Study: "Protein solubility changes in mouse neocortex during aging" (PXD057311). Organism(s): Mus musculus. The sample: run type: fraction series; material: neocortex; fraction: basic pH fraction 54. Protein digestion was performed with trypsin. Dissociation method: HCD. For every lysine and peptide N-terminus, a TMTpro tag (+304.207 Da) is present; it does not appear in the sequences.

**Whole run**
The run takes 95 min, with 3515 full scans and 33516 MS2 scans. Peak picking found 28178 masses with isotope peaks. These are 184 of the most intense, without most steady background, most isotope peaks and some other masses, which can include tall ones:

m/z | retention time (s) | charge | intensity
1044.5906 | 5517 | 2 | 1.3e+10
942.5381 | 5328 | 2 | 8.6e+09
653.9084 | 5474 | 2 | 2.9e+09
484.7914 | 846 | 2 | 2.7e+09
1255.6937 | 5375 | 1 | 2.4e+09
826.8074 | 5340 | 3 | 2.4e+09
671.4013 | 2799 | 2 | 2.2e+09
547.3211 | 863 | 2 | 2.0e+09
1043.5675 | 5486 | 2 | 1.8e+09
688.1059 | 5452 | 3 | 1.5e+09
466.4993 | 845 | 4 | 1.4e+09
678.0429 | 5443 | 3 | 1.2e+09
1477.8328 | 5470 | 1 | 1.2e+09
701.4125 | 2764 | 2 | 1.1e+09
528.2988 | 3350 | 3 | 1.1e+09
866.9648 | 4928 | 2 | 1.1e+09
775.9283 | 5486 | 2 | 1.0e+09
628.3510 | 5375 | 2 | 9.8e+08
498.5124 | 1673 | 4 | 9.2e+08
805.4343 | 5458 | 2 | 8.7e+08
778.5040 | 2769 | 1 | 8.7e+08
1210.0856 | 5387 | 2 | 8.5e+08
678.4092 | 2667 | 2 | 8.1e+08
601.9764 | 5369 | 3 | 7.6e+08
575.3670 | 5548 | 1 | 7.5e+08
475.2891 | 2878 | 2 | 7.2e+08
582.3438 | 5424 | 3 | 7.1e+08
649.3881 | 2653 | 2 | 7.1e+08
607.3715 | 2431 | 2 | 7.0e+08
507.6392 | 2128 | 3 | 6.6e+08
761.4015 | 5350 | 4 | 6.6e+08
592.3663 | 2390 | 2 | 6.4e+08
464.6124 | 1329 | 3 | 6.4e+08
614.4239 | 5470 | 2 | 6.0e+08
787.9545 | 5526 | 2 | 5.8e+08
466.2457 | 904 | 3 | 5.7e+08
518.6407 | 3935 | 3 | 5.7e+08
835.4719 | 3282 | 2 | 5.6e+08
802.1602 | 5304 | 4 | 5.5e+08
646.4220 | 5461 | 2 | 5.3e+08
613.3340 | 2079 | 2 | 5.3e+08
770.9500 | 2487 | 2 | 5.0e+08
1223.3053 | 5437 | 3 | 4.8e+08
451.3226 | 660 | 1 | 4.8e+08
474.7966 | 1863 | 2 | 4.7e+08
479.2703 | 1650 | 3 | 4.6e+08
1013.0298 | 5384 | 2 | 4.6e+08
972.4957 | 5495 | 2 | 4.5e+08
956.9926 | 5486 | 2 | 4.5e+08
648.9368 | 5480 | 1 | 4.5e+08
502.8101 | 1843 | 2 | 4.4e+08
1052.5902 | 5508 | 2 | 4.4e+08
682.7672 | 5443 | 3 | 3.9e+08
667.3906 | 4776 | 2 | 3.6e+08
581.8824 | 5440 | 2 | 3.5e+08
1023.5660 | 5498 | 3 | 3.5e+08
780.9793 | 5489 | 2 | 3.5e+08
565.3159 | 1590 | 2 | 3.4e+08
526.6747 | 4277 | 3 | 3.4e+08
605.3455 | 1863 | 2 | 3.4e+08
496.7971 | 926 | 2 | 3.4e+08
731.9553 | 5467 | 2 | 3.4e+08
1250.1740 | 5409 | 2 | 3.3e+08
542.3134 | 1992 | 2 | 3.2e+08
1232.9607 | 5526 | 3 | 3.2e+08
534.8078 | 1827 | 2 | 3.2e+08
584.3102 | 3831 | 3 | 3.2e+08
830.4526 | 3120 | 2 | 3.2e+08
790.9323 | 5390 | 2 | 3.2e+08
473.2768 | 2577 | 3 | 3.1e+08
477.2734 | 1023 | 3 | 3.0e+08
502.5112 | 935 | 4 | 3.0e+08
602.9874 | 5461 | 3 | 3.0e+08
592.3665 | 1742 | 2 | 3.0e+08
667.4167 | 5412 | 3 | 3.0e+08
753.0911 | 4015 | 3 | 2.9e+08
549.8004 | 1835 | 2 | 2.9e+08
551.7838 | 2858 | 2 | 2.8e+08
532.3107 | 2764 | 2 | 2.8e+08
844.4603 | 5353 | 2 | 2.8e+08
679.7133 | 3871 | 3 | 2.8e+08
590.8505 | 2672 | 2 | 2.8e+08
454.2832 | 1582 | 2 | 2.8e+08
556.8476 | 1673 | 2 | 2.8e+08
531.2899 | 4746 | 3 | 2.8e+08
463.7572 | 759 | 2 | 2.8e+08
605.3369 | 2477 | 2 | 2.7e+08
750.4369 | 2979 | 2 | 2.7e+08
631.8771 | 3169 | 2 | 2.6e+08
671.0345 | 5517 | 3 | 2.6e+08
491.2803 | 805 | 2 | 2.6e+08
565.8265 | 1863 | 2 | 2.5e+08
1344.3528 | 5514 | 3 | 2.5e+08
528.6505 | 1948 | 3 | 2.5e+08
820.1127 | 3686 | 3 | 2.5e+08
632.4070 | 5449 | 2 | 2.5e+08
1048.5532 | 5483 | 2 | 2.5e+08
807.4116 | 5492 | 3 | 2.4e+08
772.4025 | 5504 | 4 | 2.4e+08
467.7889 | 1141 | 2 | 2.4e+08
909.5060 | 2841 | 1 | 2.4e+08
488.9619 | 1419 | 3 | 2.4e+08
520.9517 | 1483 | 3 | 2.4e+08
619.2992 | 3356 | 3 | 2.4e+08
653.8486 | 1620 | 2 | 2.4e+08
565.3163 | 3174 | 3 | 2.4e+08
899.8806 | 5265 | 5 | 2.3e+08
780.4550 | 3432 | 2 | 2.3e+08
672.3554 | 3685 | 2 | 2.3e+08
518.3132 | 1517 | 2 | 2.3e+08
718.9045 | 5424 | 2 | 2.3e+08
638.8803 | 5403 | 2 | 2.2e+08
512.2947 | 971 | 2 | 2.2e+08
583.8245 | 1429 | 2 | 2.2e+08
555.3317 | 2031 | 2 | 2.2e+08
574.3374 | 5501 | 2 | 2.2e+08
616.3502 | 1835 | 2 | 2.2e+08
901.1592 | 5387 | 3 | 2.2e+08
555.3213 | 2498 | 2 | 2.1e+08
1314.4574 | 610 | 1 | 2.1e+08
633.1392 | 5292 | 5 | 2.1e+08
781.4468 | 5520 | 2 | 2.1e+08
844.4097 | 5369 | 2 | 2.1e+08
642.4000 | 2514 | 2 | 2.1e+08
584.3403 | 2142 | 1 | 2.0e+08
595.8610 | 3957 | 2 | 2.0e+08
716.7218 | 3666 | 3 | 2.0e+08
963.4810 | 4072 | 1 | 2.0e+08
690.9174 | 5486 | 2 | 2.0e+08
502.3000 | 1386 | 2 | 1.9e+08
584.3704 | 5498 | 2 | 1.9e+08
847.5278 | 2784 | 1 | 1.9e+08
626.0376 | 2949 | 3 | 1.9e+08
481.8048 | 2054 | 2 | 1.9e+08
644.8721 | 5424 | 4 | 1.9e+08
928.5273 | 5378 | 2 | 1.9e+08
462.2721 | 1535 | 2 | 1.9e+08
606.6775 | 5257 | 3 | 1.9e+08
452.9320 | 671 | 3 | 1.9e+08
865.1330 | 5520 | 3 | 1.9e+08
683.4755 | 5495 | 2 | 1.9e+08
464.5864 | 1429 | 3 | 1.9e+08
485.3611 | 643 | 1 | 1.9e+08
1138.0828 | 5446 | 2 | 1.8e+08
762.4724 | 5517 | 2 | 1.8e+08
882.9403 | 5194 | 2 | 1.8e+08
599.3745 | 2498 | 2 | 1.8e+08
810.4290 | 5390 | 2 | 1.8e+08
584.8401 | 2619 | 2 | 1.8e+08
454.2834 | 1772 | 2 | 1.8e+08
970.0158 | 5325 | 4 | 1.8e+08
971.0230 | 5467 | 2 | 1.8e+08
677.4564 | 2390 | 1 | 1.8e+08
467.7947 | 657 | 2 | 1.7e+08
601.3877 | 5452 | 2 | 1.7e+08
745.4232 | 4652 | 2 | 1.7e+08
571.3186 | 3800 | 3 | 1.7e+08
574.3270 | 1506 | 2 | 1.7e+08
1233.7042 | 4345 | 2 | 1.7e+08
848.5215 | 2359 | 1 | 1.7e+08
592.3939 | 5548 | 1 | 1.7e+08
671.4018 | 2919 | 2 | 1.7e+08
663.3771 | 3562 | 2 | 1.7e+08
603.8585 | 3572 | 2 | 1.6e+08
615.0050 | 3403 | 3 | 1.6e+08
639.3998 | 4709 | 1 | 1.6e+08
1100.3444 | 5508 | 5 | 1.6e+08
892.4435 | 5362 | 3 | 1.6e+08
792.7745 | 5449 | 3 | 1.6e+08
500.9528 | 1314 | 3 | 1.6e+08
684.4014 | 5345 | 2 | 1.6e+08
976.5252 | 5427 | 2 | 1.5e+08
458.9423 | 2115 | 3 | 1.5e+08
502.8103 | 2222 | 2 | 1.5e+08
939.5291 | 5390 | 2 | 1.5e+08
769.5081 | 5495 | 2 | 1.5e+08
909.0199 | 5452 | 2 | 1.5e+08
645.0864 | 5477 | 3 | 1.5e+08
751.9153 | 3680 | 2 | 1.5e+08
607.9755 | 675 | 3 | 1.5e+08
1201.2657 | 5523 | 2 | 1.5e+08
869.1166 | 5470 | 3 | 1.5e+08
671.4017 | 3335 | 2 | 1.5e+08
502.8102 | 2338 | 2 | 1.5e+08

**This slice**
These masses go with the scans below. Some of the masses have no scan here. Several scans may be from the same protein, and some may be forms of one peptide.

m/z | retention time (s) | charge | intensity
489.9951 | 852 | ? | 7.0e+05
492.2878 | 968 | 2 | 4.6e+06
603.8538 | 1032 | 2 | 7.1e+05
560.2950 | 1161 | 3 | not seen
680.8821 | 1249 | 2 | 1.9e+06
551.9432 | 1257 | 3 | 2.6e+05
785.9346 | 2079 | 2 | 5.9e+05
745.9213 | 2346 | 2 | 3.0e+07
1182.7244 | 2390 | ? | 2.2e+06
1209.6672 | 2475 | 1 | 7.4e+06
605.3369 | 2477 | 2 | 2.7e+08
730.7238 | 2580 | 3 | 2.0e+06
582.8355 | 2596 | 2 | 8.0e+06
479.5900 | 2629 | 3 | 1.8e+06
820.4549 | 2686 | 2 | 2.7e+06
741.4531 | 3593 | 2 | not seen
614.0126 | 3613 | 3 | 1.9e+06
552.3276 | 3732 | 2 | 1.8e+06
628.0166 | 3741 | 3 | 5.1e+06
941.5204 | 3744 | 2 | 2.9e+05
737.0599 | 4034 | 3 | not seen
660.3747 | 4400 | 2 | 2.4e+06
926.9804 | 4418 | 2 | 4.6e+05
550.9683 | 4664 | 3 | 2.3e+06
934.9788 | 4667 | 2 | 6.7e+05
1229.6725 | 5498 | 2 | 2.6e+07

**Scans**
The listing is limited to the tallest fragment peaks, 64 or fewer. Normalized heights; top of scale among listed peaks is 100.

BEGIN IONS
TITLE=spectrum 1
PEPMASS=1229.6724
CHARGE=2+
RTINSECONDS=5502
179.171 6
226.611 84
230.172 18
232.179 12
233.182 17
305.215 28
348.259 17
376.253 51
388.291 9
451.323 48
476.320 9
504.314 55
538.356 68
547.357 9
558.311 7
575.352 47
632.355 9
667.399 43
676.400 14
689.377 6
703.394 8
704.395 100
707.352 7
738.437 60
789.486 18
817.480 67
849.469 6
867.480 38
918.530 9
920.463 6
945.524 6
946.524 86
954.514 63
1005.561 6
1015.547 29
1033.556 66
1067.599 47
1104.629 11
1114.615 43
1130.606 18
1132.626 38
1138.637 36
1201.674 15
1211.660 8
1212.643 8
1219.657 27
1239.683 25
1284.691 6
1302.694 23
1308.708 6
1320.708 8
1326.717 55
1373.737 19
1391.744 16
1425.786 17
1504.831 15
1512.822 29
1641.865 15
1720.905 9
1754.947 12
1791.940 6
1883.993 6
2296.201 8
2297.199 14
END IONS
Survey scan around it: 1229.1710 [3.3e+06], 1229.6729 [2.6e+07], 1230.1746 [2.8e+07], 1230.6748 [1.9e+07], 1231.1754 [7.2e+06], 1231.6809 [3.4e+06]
Top candidate: AQAELESVSTALSEAESK (high)
Peaks accounted for: [(451.323, "y1"), (538.356, "y2"), (667.399, "y3"), (738.437, "y4"), (867.480, "y5"), (954.514, "y6"), (1067.599, "y7"), (1138.637, "y8"), (1239.683, "y9"), (1326.717, "y10"), (1425.786, "y11"), (1512.822, "y12"), (1641.865, "y13"), (1754.947, "y14"), (1883.993, "y15"), (376.253, "b1"), (504.314, "b2"), (575.352, "b3"), (704.395, "b4"), (817.480, "b5"), (946.524, "b6"), (1033.556, "b7"), (1132.626, "b8"), (1219.657, "b9"), (1320.708, "b10"), (1391.744, "b11"), (1504.831, "b12"), (1720.905, "b14"), (1791.940, "b15"), (849.469, "y5-H2O"), (1308.708, "y10-H2O"), (1015.547, "b7-H2O"), (1114.615, "b8-H2O"), (1302.694, "b10-H2O"), (1373.737, "b11-H2O"), (348.259, "a1"), (476.320, "a2"), (547.357, "a3"), (676.400, "a4"), (789.486, "a5"), (918.530, "a6"), (1005.561, "a7"), (1104.629, "a8"), (305.215, "intact tag")]

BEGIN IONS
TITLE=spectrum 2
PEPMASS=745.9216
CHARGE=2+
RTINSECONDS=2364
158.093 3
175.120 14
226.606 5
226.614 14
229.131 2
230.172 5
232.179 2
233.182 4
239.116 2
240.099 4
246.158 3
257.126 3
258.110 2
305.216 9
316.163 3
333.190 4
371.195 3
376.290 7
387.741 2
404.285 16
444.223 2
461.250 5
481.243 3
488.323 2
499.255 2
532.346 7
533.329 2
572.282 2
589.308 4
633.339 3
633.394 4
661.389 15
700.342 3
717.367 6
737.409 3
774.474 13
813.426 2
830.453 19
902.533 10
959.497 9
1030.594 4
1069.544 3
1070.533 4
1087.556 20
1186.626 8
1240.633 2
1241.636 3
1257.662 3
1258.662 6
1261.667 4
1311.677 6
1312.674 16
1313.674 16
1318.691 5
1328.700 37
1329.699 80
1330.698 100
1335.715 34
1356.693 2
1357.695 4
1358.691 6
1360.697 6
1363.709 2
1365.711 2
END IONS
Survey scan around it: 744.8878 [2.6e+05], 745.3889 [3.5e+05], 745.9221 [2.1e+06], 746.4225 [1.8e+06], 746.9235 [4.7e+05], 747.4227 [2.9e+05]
Top candidate: VQELQQQSAR (high)
Peaks accounted for: [(175.120, "y1"), (246.158, "y2"), (333.190, "y3"), (461.250, "y4"), (589.308, "y5"), (717.367, "y6"), (830.453, "y7"), (959.497, "y8"), (1087.556, "y9"), (404.285, "b1"), (532.346, "b2"), (661.389, "b3"), (774.474, "b4"), (902.533, "b5"), (1030.594, "b6"), (158.093, "y1-NH3"), (229.131, "y2-NH3"), (316.163, "y3-NH3"), (444.223, "y4-NH3"), (572.282, "y5-NH3"), (700.342, "y6-NH3"), (813.426, "y7-NH3"), (1069.544, "y9-H2O"), (1070.533, "y9-NH3"), (376.290, "a1"), (633.394, "a3"), (737.409, "p-NH3++"), (371.195, "int. QEL"), (499.255, "int. QELQ"), (305.216, "intact tag")]

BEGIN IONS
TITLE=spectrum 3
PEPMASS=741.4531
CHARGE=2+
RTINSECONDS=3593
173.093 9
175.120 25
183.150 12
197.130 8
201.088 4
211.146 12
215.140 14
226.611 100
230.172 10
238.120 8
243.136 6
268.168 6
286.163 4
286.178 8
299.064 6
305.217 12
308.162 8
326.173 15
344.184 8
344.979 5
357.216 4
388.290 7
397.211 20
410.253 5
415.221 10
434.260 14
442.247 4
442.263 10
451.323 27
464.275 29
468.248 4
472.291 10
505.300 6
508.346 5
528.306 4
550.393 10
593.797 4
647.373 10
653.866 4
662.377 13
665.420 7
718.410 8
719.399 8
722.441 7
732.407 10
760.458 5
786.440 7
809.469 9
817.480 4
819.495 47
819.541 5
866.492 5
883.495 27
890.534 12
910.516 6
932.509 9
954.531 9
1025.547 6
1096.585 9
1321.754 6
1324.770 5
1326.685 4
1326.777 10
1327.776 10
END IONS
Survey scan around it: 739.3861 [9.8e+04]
Top candidate: EAAAAVDVK (fairly high)
Peaks accounted for: [(451.323, "y1"), (550.393, "y2"), (665.420, "y3"), (434.260, "b1"), (505.300, "b2"), (647.373, "b4"), (718.410, "b5"), (817.480, "b6"), (932.509, "b7"), (305.217, "intact tag")]

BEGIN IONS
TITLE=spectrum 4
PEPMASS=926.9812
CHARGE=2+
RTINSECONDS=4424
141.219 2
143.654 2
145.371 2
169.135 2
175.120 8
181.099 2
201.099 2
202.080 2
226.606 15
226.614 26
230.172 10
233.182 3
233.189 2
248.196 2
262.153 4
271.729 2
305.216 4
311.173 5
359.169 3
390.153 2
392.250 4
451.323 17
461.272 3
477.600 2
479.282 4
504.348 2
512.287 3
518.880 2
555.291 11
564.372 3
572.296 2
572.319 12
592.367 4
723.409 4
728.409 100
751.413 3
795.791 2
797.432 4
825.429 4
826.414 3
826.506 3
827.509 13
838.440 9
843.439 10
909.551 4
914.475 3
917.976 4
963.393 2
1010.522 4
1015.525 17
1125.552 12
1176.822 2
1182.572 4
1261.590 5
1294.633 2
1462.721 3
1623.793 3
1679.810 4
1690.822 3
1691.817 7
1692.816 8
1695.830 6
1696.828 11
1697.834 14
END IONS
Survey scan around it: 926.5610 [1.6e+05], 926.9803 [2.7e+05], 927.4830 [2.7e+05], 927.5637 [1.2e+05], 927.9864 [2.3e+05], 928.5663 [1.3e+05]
Top candidate: SSLMDTADGVPVNSR (high)
Peaks accounted for: [(175.120, "y1"), (262.153, "y2"), (572.319, "y5"), (728.409, "y7"), (843.439, "y8"), (914.475, "y9"), (1015.525, "y10"), (1261.590, "y12"), (392.250, "b1"), (479.282, "b2"), (592.367, "b3"), (723.409, "b4"), (838.440, "b5"), (1010.522, "b7"), (1125.552, "b8"), (1182.572, "b9"), (359.169, "y3-NH3"), (555.291, "y5-NH3"), (825.429, "y8-H2O"), (826.414, "y8-NH3"), (461.272, "b2-H2O"), (564.372, "a3"), (917.976, "p-H2O++"), (311.173, "int. PVN"), (305.216, "intact tag")]

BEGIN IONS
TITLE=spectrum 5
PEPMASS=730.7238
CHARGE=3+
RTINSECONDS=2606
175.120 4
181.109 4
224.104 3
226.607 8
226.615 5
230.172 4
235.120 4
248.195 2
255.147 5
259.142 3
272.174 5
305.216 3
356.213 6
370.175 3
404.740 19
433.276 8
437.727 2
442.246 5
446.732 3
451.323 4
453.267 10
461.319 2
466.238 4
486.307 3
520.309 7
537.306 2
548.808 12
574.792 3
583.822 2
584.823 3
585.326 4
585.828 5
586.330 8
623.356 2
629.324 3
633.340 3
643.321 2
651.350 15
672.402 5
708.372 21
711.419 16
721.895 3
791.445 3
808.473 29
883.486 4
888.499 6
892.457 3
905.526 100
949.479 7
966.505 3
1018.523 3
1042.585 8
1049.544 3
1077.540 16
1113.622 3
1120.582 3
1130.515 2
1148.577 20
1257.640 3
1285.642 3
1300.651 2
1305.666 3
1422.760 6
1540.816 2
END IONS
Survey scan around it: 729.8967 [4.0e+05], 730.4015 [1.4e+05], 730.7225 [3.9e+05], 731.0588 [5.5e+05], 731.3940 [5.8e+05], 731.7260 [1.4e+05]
Top candidate: QSMGPSGQAHPPPQTLPR (high)
Peaks accounted for: [(175.120, "y1"), (272.174, "y2"), (486.307, "y4"), (711.419, "y6"), (356.213, "y6++"), (808.473, "y7"), (404.740, "y7++"), (905.526, "y8"), (453.267, "y8++"), (1042.585, "y9"), (1113.622, "y10"), (433.276, "b1"), (520.309, "b2"), (651.350, "b3"), (708.372, "b4"), (892.457, "b6"), (949.479, "b7"), (1077.540, "b8"), (1148.577, "b9"), (1285.642, "b10"), (643.321, "b10++"), (255.147, "y2-NH3"), (791.445, "y7-NH3"), (888.499, "y8-NH3"), (548.808, "y10-NH3++"), (633.340, "b3-H2O"), (623.356, "a3"), (1049.544, "a8"), (1120.582, "a9"), (1257.640, "a10"), (235.120, "int. HP"), (370.175, "int. PSGQ"), (537.306, "int. PPQTL"), (305.216, "intact tag")]

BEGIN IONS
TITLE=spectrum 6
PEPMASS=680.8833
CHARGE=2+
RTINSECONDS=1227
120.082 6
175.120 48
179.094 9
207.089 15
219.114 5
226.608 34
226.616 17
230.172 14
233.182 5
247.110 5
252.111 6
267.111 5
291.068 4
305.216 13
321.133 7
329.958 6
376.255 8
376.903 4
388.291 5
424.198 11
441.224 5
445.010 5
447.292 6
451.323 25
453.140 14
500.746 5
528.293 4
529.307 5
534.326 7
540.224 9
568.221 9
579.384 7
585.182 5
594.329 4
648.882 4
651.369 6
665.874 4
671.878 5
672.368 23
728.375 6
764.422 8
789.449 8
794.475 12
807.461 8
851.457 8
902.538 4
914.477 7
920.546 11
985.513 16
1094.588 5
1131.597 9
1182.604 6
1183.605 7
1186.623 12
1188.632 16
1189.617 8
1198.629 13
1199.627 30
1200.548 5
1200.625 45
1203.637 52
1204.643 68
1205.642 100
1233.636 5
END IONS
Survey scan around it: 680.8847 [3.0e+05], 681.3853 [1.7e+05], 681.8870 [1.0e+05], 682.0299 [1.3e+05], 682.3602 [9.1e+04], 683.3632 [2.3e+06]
Top candidate: AASVSSLHER (high)
Peaks accounted for: [(175.120, "y1"), (441.224, "y3"), (728.375, "y6"), (914.477, "y8"), (985.513, "y9"), (376.255, "b1"), (447.292, "b2"), (534.326, "b3"), (807.461, "b6"), (920.546, "b7"), (529.307, "b8++"), (424.198, "y3-NH3"), (789.449, "b6-H2O"), (902.538, "b7-H2O"), (671.878, "p-H2O++"), (672.368, "p-NH3++"), (305.216, "intact tag")]

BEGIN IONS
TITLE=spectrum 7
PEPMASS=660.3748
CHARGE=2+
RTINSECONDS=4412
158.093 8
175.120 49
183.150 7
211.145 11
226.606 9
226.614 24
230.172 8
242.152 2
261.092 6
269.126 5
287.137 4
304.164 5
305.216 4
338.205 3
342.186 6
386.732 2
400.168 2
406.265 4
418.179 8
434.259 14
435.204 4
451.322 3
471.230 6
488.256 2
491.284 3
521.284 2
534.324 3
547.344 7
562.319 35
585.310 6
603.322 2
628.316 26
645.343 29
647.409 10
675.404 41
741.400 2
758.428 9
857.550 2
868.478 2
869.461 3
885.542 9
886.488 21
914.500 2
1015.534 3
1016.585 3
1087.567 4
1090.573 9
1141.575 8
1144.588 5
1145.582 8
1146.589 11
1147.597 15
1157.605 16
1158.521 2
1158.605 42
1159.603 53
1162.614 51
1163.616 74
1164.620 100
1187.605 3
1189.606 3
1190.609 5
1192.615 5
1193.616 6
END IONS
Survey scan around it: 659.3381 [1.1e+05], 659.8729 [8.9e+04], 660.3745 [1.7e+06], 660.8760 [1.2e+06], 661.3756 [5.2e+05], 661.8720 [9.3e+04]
Top candidate: EQIPLMER (high)
Peaks accounted for: [(175.120, "y1"), (304.164, "y2"), (435.204, "y3"), (645.343, "y5"), (758.428, "y6"), (886.488, "y7"), (434.259, "b1"), (562.319, "b2"), (675.404, "b3"), (885.542, "b5"), (1016.585, "b6"), (158.093, "y1-NH3"), (287.137, "y2-NH3"), (418.179, "y3-NH3"), (628.316, "y5-NH3"), (741.400, "y6-NH3"), (868.478, "y7-H2O"), (869.461, "y7-NH3"), (406.265, "a1"), (534.324, "a2"), (647.409, "a3"), (857.550, "a5"), (342.186, "int. PLM"), (471.230, "int. PLME"), (305.216, "intact tag")]

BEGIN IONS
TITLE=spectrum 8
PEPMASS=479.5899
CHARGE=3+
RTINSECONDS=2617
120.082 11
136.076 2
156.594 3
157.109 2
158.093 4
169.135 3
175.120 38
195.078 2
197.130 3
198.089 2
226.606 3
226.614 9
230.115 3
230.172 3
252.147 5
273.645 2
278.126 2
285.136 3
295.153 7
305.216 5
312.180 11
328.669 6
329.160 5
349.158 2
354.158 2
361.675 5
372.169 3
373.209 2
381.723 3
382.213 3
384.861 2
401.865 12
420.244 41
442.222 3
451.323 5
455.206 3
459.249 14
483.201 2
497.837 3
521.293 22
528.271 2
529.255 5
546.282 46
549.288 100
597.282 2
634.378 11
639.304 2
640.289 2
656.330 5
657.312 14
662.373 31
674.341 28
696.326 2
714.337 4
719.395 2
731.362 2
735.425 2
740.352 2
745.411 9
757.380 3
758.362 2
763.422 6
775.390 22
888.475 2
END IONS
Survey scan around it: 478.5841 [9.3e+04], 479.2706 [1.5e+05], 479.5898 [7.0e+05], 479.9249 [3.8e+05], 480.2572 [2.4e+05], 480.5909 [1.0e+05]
Top candidate: DELTQSFHR (high)
Peaks accounted for: [(175.120, "y1"), (312.180, "y2"), (156.594, "y2++"), (459.249, "y3"), (546.282, "y4"), (273.645, "y4++"), (674.341, "y5"), (775.390, "y6"), (888.475, "y7"), (420.244, "b1"), (549.288, "b2"), (662.373, "b3"), (763.422, "b4"), (157.109, "y1-H2O"), (158.093, "y1-NH3"), (295.153, "y2-NH3"), (442.222, "y3-NH3"), (528.271, "y4-H2O"), (529.255, "y4-NH3"), (656.330, "y5-H2O"), (657.312, "y5-NH3"), (328.669, "y5-H2O++"), (329.160, "y5-NH3++"), (757.380, "y6-H2O"), (758.362, "y6-NH3"), (745.411, "b4-H2O"), (521.293, "a2"), (634.378, "a3"), (735.425, "a4"), (230.115, "int. TQ"), (285.136, "int. FH"), (354.158, "int. SFH-H2O"), (372.169, "int. SFH"), (120.082, "imm F"), (305.216, "intact tag")]

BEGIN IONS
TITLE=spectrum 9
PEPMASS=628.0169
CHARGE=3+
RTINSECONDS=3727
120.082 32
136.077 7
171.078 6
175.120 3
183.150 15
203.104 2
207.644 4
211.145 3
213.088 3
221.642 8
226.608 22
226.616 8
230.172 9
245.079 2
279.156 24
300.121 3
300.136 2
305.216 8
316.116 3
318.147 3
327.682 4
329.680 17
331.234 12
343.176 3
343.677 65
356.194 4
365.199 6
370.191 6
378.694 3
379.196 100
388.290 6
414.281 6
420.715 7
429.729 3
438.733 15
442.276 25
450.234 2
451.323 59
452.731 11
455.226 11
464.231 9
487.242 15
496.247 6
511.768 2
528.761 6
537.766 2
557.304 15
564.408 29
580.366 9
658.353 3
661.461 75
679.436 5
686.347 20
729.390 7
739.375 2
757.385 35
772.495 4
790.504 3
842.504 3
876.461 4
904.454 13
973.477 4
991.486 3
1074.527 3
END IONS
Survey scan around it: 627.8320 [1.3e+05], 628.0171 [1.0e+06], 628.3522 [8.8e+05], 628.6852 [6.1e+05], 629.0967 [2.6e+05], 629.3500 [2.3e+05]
Top candidate: HDEAFSTEPLK (high)
Peaks accounted for: [(451.323, "y1"), (564.408, "y2"), (661.461, "y3"), (331.234, "y3++"), (790.504, "y4"), (442.276, "b1"), (221.642, "b1++"), (557.304, "b2"), (279.156, "b2++"), (686.347, "b3"), (343.677, "b3++"), (757.385, "b4"), (379.196, "b4++"), (904.454, "b5"), (452.731, "b5++"), (991.486, "b6"), (496.247, "b6++"), (772.495, "y4-H2O"), (739.375, "b4-H2O"), (370.191, "b4-H2O++"), (973.477, "b6-H2O"), (487.242, "b6-H2O++"), (1074.527, "b7-H2O"), (537.766, "b7-H2O++"), (414.281, "a1"), (658.353, "a3"), (729.390, "a4"), (876.461, "a5"), (183.150, "int. PL-CO"), (211.145, "int. PL"), (245.079, "int. DE"), (316.116, "int. DEA"), (120.082, "imm F"), (305.216, "intact tag")]

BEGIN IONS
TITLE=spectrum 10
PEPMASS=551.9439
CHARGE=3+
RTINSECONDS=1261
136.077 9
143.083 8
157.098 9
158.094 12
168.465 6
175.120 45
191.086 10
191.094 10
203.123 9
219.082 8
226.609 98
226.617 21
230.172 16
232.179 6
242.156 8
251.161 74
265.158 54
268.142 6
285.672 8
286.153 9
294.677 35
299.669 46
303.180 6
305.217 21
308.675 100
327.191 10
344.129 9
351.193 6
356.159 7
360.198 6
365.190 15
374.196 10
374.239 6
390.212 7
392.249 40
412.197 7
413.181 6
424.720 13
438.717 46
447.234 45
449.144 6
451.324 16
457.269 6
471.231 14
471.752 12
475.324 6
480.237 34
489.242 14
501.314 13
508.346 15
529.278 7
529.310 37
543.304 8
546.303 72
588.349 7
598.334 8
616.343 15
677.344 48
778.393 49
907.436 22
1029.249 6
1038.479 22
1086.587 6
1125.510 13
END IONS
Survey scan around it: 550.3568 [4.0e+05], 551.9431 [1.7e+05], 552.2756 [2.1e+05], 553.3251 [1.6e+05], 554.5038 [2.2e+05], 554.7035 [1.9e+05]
Top candidate: SHSMETMVGSQR (high)
Peaks accounted for: [(175.120, "y1"), (303.180, "y2"), (390.212, "y3"), (447.234, "y4"), (546.303, "y5"), (677.344, "y6"), (778.393, "y7"), (907.436, "y8"), (1038.479, "y9"), (1125.510, "y10"), (392.249, "b1"), (529.310, "b2"), (265.158, "b2++"), (616.343, "b3"), (308.675, "b3++"), (374.196, "b4++"), (438.717, "b5++"), (489.242, "b6++"), (158.094, "y1-NH3"), (286.153, "y2-NH3"), (529.278, "y5-NH3"), (598.334, "b3-H2O"), (299.669, "b3-H2O++"), (365.190, "b4-H2O++"), (480.237, "b6-H2O++"), (501.314, "a2"), (588.349, "a3"), (157.098, "int. VG"), (191.086, "int. SM-CO"), (219.082, "int. SM"), (305.217, "intact tag")]

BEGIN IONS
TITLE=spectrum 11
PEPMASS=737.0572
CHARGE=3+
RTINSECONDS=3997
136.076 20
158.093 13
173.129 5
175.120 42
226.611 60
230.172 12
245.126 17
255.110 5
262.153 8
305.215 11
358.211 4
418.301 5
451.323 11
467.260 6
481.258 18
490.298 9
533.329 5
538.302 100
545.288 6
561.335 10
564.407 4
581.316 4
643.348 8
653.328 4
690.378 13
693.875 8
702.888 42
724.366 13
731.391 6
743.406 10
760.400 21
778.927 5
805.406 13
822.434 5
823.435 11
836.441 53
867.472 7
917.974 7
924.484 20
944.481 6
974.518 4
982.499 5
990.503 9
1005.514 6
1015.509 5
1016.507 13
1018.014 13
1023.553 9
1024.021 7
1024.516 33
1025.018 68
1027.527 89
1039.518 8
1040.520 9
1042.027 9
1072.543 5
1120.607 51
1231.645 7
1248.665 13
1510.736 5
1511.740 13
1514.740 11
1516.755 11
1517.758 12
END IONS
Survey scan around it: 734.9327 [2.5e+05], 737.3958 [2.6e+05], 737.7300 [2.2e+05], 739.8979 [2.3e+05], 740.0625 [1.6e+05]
Top candidate: GQAEDRQPVTVADYISR (fairly high)
Peaks accounted for: [(175.120, "y1"), (262.153, "y2"), (538.302, "y4"), (653.328, "y5"), (724.366, "y6"), (823.435, "y7"), (924.484, "y8"), (1023.553, "y9"), (1120.607, "y10"), (1248.665, "y11"), (702.888, "y12++"), (760.400, "y13++"), (490.298, "b2"), (561.335, "b3"), (690.378, "b4"), (805.406, "b5"), (481.258, "b6++"), (545.288, "b7++"), (643.348, "b9++"), (693.875, "b10++"), (743.406, "b11++"), (778.927, "b12++"), (836.441, "b13++"), (917.974, "b14++"), (974.518, "b15++"), (158.093, "y1-NH3"), (245.126, "y2-NH3"), (358.211, "y3-NH3"), (1231.645, "y11-NH3"), (944.481, "b6-NH3"), (1072.543, "b7-NH3"), (731.391, "p-NH3+++"), (136.076, "imm Y"), (305.215, "intact tag")]

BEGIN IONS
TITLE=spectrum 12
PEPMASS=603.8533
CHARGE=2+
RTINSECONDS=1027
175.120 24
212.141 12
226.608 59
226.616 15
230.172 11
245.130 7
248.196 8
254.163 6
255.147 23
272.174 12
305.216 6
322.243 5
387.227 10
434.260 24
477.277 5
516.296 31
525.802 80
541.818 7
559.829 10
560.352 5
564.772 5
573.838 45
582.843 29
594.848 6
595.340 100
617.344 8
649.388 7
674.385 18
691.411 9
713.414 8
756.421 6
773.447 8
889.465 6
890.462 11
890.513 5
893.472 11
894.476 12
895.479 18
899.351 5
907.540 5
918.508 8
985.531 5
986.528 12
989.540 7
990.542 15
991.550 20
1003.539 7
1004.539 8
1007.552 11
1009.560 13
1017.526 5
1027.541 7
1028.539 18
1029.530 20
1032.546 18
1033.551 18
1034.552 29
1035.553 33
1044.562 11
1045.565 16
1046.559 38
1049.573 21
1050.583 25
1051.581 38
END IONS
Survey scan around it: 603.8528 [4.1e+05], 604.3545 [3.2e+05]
Top candidate: ETRPFPR (very low)
Peaks accounted for: [(175.120, "y1"), (272.174, "y2"), (516.296, "y4"), (773.447, "y6"), (387.227, "y6++"), (434.260, "b1"), (691.411, "b3"), (254.163, "y2-H2O"), (255.147, "y2-NH3"), (756.421, "y6-NH3"), (674.385, "b3-NH3"), (918.508, "b5-NH3"), (594.848, "p-H2O++"), (595.340, "p-NH3++"), (305.216, "intact tag")]

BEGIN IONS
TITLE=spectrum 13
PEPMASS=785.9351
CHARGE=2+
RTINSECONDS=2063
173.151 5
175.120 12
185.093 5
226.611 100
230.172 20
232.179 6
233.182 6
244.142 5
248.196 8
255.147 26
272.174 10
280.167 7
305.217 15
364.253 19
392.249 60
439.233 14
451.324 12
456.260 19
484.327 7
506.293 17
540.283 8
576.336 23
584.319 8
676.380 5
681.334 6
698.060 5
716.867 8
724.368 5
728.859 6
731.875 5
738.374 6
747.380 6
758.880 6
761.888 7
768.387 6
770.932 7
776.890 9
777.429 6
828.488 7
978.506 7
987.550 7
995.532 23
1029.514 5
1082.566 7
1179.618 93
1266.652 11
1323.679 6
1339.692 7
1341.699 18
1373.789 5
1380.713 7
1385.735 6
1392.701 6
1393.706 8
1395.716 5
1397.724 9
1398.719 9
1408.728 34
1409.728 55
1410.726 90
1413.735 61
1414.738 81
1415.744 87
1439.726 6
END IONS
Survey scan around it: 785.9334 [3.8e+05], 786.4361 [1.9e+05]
Top candidate: SPSPISNQPSPR (high)
Peaks accounted for: [(175.120, "y1"), (272.174, "y2"), (456.260, "y4"), (584.319, "y5"), (995.532, "y9"), (1082.566, "y10"), (1179.618, "y11"), (392.249, "b1"), (576.336, "b3"), (987.550, "b7"), (255.147, "y2-NH3"), (439.233, "y4-NH3"), (681.334, "y6-NH3"), (978.506, "y9-NH3"), (364.253, "a1"), (540.283, "int. PISNQ"), (305.217, "intact tag")]

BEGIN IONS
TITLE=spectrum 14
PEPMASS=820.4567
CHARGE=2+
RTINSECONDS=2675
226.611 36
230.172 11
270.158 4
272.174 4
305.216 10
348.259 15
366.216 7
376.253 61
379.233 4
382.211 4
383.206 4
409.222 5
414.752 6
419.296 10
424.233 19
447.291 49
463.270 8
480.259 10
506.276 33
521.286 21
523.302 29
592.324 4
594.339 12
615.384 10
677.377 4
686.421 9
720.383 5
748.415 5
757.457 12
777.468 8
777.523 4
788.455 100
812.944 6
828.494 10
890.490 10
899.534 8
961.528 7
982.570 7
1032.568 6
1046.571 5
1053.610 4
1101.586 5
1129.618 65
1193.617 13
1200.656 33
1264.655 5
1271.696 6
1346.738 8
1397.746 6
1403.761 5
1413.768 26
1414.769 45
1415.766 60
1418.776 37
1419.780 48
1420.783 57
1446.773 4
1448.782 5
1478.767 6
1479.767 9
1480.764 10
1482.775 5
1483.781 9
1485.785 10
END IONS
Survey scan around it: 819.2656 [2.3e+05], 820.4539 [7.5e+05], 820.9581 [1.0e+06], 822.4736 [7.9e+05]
Top candidate: AAPAAAAAM(+15.99)APPGPR (high)
Peaks accounted for: [(272.174, "y2"), (523.302, "y5"), (594.339, "y6"), (1193.617, "y13"), (1264.655, "y14"), (376.253, "b1"), (447.291, "b2"), (615.384, "b4"), (686.421, "b5"), (757.457, "b6"), (828.494, "b7"), (899.534, "b8"), (1046.571, "b9"), (409.222, "y4-NH3"), (506.276, "y5-NH3"), (677.377, "y7-CH4SO"), (748.415, "y8-CH4SO"), (890.490, "y10-CH4SO"), (961.528, "y11-CH4SO"), (1032.568, "y12-CH4SO"), (1129.618, "y13-CH4SO"), (1200.656, "y14-CH4SO"), (982.570, "b9-CH4SO"), (1053.610, "b10-CH4SO"), (348.259, "a1"), (419.296, "a2"), (788.455, "p-CH4SO++"), (382.211, "int. PAAAA"), (305.216, "intact tag")]

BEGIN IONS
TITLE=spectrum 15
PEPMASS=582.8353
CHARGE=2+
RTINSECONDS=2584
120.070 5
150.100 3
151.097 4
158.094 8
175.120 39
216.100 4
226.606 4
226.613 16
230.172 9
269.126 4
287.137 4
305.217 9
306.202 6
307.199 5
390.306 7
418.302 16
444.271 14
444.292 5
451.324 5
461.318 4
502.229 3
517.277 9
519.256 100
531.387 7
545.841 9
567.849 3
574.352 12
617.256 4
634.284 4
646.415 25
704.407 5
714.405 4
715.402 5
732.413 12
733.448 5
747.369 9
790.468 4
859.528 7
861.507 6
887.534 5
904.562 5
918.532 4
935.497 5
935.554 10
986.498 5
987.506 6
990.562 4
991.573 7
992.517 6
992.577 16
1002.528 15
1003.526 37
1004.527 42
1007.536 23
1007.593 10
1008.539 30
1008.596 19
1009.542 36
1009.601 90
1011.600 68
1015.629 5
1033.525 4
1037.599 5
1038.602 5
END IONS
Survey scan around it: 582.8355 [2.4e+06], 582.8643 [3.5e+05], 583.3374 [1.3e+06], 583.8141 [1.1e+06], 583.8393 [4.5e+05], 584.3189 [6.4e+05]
Top candidate: ILDSQER (high)
Peaks accounted for: [(175.120, "y1"), (519.256, "y4"), (634.284, "y5"), (747.369, "y6"), (418.302, "b1"), (531.387, "b2"), (646.415, "b3"), (733.448, "b4"), (861.507, "b5"), (158.094, "y1-NH3"), (287.137, "y2-NH3"), (502.229, "y4-NH3"), (617.256, "y5-NH3"), (390.306, "a1"), (305.217, "intact tag")]

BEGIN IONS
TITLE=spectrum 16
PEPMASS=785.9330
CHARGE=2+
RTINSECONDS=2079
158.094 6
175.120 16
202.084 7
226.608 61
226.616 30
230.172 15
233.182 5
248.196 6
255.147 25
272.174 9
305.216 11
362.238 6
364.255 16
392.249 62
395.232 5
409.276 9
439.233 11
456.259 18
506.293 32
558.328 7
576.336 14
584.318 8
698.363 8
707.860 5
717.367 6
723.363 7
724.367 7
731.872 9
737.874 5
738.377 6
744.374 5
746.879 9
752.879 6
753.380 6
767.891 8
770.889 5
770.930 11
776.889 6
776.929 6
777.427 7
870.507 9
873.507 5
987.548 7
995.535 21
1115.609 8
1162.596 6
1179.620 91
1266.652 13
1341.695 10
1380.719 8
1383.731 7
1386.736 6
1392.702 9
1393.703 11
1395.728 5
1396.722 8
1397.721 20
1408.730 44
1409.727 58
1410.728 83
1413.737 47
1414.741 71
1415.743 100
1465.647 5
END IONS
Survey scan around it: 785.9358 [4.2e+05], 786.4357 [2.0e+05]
Same precursor as scan 13 and at about the same time. The peaks in common include that scan's b3, b7, y1, y2, y4, y5, y9 and y11.
Top candidate: SPSPISNQPSPR (high)
Peaks accounted for: [(175.120, "y1"), (272.174, "y2"), (456.259, "y4"), (584.318, "y5"), (698.363, "y6"), (995.535, "y9"), (1179.620, "y11"), (392.249, "b1"), (576.336, "b3"), (873.507, "b6"), (987.548, "b7"), (1115.609, "b8"), (158.094, "y1-NH3"), (255.147, "y2-NH3"), (439.233, "y4-NH3"), (1162.596, "y11-NH3"), (558.328, "b3-H2O"), (364.255, "a1"), (776.929, "p-H2O++"), (777.427, "p-NH3++"), (395.232, "int. PSPI"), (305.216, "intact tag")]

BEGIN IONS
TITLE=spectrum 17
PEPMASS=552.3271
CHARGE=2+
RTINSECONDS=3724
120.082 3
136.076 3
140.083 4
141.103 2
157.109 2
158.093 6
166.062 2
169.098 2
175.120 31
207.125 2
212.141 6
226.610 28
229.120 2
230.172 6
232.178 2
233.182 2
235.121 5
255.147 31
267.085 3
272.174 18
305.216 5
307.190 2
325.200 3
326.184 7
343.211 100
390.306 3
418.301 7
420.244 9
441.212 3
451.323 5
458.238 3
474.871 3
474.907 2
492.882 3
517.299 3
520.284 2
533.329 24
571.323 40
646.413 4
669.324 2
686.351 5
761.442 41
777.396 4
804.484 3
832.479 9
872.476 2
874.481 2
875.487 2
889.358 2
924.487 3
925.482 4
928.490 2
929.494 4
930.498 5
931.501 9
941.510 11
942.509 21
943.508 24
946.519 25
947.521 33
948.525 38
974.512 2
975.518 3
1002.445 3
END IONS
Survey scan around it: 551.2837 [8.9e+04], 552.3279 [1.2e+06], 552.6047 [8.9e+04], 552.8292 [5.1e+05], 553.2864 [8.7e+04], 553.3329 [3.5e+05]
Top candidate: LDIDAPR (high)
Peaks accounted for: [(175.120, "y1"), (272.174, "y2"), (343.211, "y3"), (458.238, "y4"), (571.323, "y5"), (686.351, "y6"), (418.301, "b1"), (533.329, "b2"), (646.413, "b3"), (761.442, "b4"), (832.479, "b5"), (157.109, "y1-H2O"), (158.093, "y1-NH3"), (255.147, "y2-NH3"), (325.200, "y3-H2O"), (326.184, "y3-NH3"), (441.212, "y4-NH3"), (669.324, "y6-NH3"), (390.306, "a1"), (804.484, "a5"), (141.103, "int. AP-CO"), (169.098, "int. AP"), (229.120, "int. DI"), (305.216, "intact tag")]

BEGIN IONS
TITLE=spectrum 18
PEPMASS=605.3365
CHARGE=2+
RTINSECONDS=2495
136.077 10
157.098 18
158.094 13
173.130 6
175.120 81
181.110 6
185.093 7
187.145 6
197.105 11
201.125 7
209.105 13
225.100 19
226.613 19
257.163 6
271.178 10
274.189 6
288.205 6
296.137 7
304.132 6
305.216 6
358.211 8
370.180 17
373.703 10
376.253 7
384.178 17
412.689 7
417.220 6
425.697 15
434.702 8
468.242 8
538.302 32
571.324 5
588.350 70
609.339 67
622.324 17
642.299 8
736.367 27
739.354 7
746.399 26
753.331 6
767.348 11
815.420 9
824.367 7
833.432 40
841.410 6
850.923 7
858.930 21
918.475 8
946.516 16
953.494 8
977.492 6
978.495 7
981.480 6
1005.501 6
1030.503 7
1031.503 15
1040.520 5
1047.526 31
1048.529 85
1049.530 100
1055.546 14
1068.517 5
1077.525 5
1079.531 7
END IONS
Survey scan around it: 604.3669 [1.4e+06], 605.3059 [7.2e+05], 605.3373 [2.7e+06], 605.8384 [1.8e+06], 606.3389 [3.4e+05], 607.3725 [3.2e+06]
Top candidate: AMDNVTVR (high)
Peaks accounted for: [(175.120, "y1"), (274.189, "y2"), (588.350, "y5"), (376.253, "b1"), (622.324, "b3"), (736.367, "b4"), (158.094, "y1-NH3"), (257.163, "y2-NH3"), (358.211, "y3-NH3"), (571.324, "y5-NH3"), (918.475, "b6-H2O"), (305.216, "intact tag")]

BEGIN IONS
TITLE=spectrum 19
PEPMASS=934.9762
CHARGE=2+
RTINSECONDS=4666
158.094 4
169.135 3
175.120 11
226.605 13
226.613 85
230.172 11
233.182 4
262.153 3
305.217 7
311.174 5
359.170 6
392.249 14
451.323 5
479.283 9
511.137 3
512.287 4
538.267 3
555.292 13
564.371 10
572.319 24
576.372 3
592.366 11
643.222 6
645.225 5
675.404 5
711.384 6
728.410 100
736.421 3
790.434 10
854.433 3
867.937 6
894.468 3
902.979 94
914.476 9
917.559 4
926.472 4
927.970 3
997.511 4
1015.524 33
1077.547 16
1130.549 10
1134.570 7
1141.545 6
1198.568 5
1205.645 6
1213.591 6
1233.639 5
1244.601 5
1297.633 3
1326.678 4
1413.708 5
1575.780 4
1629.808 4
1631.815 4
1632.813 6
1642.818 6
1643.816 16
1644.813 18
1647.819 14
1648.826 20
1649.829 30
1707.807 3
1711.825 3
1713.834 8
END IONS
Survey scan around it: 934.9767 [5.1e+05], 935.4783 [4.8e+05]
Compared with scan 4, this peptide measures about 15.99 Da heavier. Recurring here: that scan's b2, b3, y1, y2, y5, y7, y9 and y10. Shifted by that mass: that scan's b5 to 854.433, b8 to 1141.545, b9 to 1198.568.
Top candidate: SSLM(+15.99)DTADGVPVNSR (high)
Peaks accounted for: [(175.120, "y1"), (262.153, "y2"), (572.319, "y5"), (728.410, "y7"), (914.476, "y9"), (1015.524, "y10"), (1130.549, "y11"), (392.249, "b1"), (479.283, "b2"), (592.366, "b3"), (854.433, "b5"), (1141.545, "b8"), (1198.568, "b9"), (1297.633, "b10"), (158.094, "y1-NH3"), (359.170, "y3-NH3"), (555.292, "y5-NH3"), (711.384, "y7-NH3"), (997.511, "y10-H2O"), (1213.591, "y12-CH4SO"), (1326.678, "y13-CH4SO"), (1413.708, "y14-CH4SO"), (675.404, "b4-CH4SO"), (790.434, "b5-CH4SO"), (1077.547, "b8-CH4SO"), (1134.570, "b9-CH4SO"), (1233.639, "b10-CH4SO"), (564.371, "a3"), (902.979, "p-CH4SO++"), (926.472, "p-NH3++"), (311.174, "int. PVN"), (305.217, "intact tag")]

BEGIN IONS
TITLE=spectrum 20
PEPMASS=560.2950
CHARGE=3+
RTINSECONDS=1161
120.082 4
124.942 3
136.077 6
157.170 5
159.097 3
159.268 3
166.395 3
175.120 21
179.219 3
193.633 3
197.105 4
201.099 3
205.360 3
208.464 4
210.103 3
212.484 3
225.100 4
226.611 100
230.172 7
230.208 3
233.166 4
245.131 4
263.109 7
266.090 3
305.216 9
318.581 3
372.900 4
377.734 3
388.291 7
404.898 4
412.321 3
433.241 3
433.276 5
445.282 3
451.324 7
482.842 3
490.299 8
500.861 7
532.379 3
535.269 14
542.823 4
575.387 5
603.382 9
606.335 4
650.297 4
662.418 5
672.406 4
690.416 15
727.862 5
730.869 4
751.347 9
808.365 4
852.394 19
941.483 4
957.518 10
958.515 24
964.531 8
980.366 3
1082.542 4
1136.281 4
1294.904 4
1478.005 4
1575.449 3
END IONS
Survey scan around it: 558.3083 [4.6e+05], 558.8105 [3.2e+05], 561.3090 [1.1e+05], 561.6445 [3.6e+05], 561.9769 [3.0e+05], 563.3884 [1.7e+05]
Top candidate: QGLSHTTDMQTR (high)
Peaks accounted for: [(175.120, "y1"), (535.269, "y4"), (650.297, "y5"), (751.347, "y6"), (852.394, "y7"), (433.276, "b1"), (490.299, "b2"), (603.382, "b3"), (690.416, "b4"), (672.406, "b4-H2O"), (575.387, "a3"), (662.418, "a4"), (305.216, "intact tag")]

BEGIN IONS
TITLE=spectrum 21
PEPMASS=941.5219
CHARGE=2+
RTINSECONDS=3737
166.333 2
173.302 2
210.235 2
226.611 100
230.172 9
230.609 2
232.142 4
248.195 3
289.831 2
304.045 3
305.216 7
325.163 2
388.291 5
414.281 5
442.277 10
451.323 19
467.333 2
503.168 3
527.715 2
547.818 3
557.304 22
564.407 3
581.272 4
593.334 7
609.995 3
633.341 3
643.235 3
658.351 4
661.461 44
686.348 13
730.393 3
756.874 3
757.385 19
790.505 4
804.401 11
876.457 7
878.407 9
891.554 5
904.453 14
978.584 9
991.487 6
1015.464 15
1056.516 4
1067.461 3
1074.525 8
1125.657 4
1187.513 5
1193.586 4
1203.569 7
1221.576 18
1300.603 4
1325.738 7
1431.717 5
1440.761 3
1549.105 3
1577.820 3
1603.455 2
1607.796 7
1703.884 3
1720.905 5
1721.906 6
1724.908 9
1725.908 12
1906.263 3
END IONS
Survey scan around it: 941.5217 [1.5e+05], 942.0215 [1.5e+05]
Same neutral mass as scan 9, at another charge and at about the same time. Recurring here: scan 9's b3, b4, b5, b6, y1, y2, y3 and y4.
Top candidate: HDEAFSTEPLK (high)
Peaks accounted for: [(451.323, "y1"), (564.407, "y2"), (661.461, "y3"), (790.505, "y4"), (891.554, "y5"), (978.584, "y6"), (1125.657, "y7"), (1325.738, "y9"), (1440.761, "y10"), (442.277, "b1"), (557.304, "b2"), (686.348, "b3"), (757.385, "b4"), (904.453, "b5"), (991.487, "b6"), (1221.576, "b8"), (1431.717, "b10"), (1074.525, "b7-H2O"), (1203.569, "b8-H2O"), (414.281, "a1"), (658.351, "a3"), (876.457, "a5"), (1193.586, "a8"), (305.216, "intact tag")]

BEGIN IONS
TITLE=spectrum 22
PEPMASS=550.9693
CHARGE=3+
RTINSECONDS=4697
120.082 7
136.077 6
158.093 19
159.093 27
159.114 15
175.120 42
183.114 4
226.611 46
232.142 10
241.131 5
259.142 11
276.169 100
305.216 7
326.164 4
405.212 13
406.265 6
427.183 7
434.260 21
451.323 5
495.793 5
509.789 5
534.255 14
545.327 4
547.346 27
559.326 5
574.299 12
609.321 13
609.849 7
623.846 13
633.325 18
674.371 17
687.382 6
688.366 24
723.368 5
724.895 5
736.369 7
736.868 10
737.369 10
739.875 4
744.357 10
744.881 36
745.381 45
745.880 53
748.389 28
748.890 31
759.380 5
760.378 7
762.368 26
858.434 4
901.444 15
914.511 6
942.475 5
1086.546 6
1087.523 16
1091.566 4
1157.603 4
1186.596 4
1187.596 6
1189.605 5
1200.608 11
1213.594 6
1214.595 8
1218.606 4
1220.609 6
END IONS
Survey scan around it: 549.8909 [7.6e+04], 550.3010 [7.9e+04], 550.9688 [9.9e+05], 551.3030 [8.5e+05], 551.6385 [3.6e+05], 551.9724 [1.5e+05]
Top candidate: ELWREVEETR (high)
Peaks accounted for: [(175.120, "y1"), (276.169, "y2"), (405.212, "y3"), (534.255, "y4"), (633.325, "y5"), (762.368, "y6"), (609.321, "y9++"), (434.260, "b1"), (547.346, "b2"), (509.789, "b5++"), (559.326, "b6++"), (623.846, "b7++"), (688.366, "b8++"), (158.093, "y1-NH3"), (259.142, "y2-NH3"), (744.357, "y6-H2O"), (901.444, "y7-NH3"), (1086.546, "y8-H2O"), (1087.523, "y8-NH3"), (1200.608, "y9-NH3"), (406.265, "a1"), (159.093, "imm W"), (305.216, "intact tag")]

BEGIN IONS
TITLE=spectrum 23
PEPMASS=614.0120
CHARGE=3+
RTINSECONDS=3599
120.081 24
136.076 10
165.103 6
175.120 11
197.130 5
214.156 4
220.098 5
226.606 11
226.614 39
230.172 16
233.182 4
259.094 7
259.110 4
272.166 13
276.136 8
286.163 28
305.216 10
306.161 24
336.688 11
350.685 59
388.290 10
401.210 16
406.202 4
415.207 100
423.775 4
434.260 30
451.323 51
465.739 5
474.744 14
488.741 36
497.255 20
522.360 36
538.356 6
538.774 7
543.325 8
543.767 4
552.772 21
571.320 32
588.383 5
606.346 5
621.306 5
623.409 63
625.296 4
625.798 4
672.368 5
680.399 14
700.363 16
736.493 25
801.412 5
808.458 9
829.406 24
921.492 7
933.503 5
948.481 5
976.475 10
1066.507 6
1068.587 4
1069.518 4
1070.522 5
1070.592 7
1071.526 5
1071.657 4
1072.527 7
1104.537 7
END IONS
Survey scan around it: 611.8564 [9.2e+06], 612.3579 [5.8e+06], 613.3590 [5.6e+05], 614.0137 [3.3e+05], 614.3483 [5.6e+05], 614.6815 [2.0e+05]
Top candidate: EHEEFQITAK (high)
Peaks accounted for: [(451.323, "y1"), (522.360, "y2"), (623.409, "y3"), (736.493, "y4"), (434.260, "b1"), (571.320, "b2"), (286.163, "b2++"), (700.363, "b3"), (350.685, "b3++"), (829.406, "b4"), (415.207, "b4++"), (976.475, "b5"), (488.741, "b5++"), (1104.537, "b6"), (552.772, "b6++"), (423.775, "y5-H2O++"), (406.202, "b4-H2O++"), (543.767, "b6-H2O++"), (543.325, "a2"), (672.368, "a3"), (801.412, "a4"), (948.481, "a5"), (259.094, "int. EE"), (276.136, "int. FQ"), (120.081, "imm F"), (305.216, "intact tag")]

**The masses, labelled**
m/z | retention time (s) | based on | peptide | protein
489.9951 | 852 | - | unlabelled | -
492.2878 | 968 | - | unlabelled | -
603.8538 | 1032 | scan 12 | ETRPFPR (only a guess) | Kif1a, if the peptide is right
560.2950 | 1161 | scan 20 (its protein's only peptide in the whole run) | QGLSHTTDMQTR | Atp8a2 (rests on one peptide)
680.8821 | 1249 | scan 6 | AASVSSLHER | Kif1a
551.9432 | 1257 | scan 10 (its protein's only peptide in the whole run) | SHSMETMVGSQR | Rap1gap2 (rests on one peptide)
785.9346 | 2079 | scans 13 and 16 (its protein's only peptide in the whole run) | SPSPISNQPSPR | Tab3 (rests on one peptide)
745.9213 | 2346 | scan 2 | VQELQQQSAR | Myh14
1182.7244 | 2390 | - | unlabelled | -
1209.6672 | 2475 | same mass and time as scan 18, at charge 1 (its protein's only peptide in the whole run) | AMDNVTVR | Ntm (rests on one peptide)
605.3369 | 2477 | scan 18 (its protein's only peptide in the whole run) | AMDNVTVR | Ntm (rests on one peptide)
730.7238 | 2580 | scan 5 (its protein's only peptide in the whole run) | QSMGPSGQAHPPPQTLPR | Rbm12 (rests on one peptide)
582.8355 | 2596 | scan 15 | ILDSQER | Rgs7 (or a close relative)
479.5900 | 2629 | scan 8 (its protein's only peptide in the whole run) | DELTQSFHR | Garem1 (rests on one peptide)
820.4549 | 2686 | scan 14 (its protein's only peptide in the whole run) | AAPAAAAAM(+15.99)APPGPR | Dlat (rests on one peptide)
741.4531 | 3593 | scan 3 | EAAAAVDVK | Dip2b
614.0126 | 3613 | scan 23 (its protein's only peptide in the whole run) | EHEEFQITAK | Trio (rests on one peptide)
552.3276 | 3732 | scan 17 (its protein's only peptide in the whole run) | LDIDAPR | Sec14l1 (rests on one peptide)
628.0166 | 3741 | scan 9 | HDEAFSTEPLK | Kif1a (or a close relative)
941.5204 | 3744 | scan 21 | HDEAFSTEPLK | Kif1a (or a close relative)
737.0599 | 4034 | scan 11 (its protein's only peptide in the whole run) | GQAEDRQPVTVADYISR | Fxr1 (rests on one peptide)
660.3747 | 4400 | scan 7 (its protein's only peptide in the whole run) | EQIPLMER | Mmaa (rests on one peptide)
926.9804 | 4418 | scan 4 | SSLMDTADGVPVNSR | Dip2b
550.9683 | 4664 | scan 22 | ELWREVEETR | Myh14
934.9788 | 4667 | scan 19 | SSLM(+15.99)DTADGVPVNSR | Dip2b
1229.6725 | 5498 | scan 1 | AQAELESVSTALSEAESK | Myh14

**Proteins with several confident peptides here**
- Scans 1, 2 and 22: 3 peptides of Myosin-14 (Myh14, Q6URW6). These scans cover residues 885-894, 1306-1323 and 1677-1686 of its 2000 residues.
- Scans 3, 4 and 19: 2 peptides of Disco-interacting protein 2 homolog B (Dip2b, Q3UH60). These scans cover residues 255-269 and 1115-1123 of its 1574 residues.
- Scans 6, 9 and 21: 2 peptides of Kinesin-like protein KIF1A (Kif1a, P33173). These scans cover residues 414-423 and 1028-1038 of its 1695 residues. 1 of the peptides could also come from a close relative. Scan 12 may belong here too.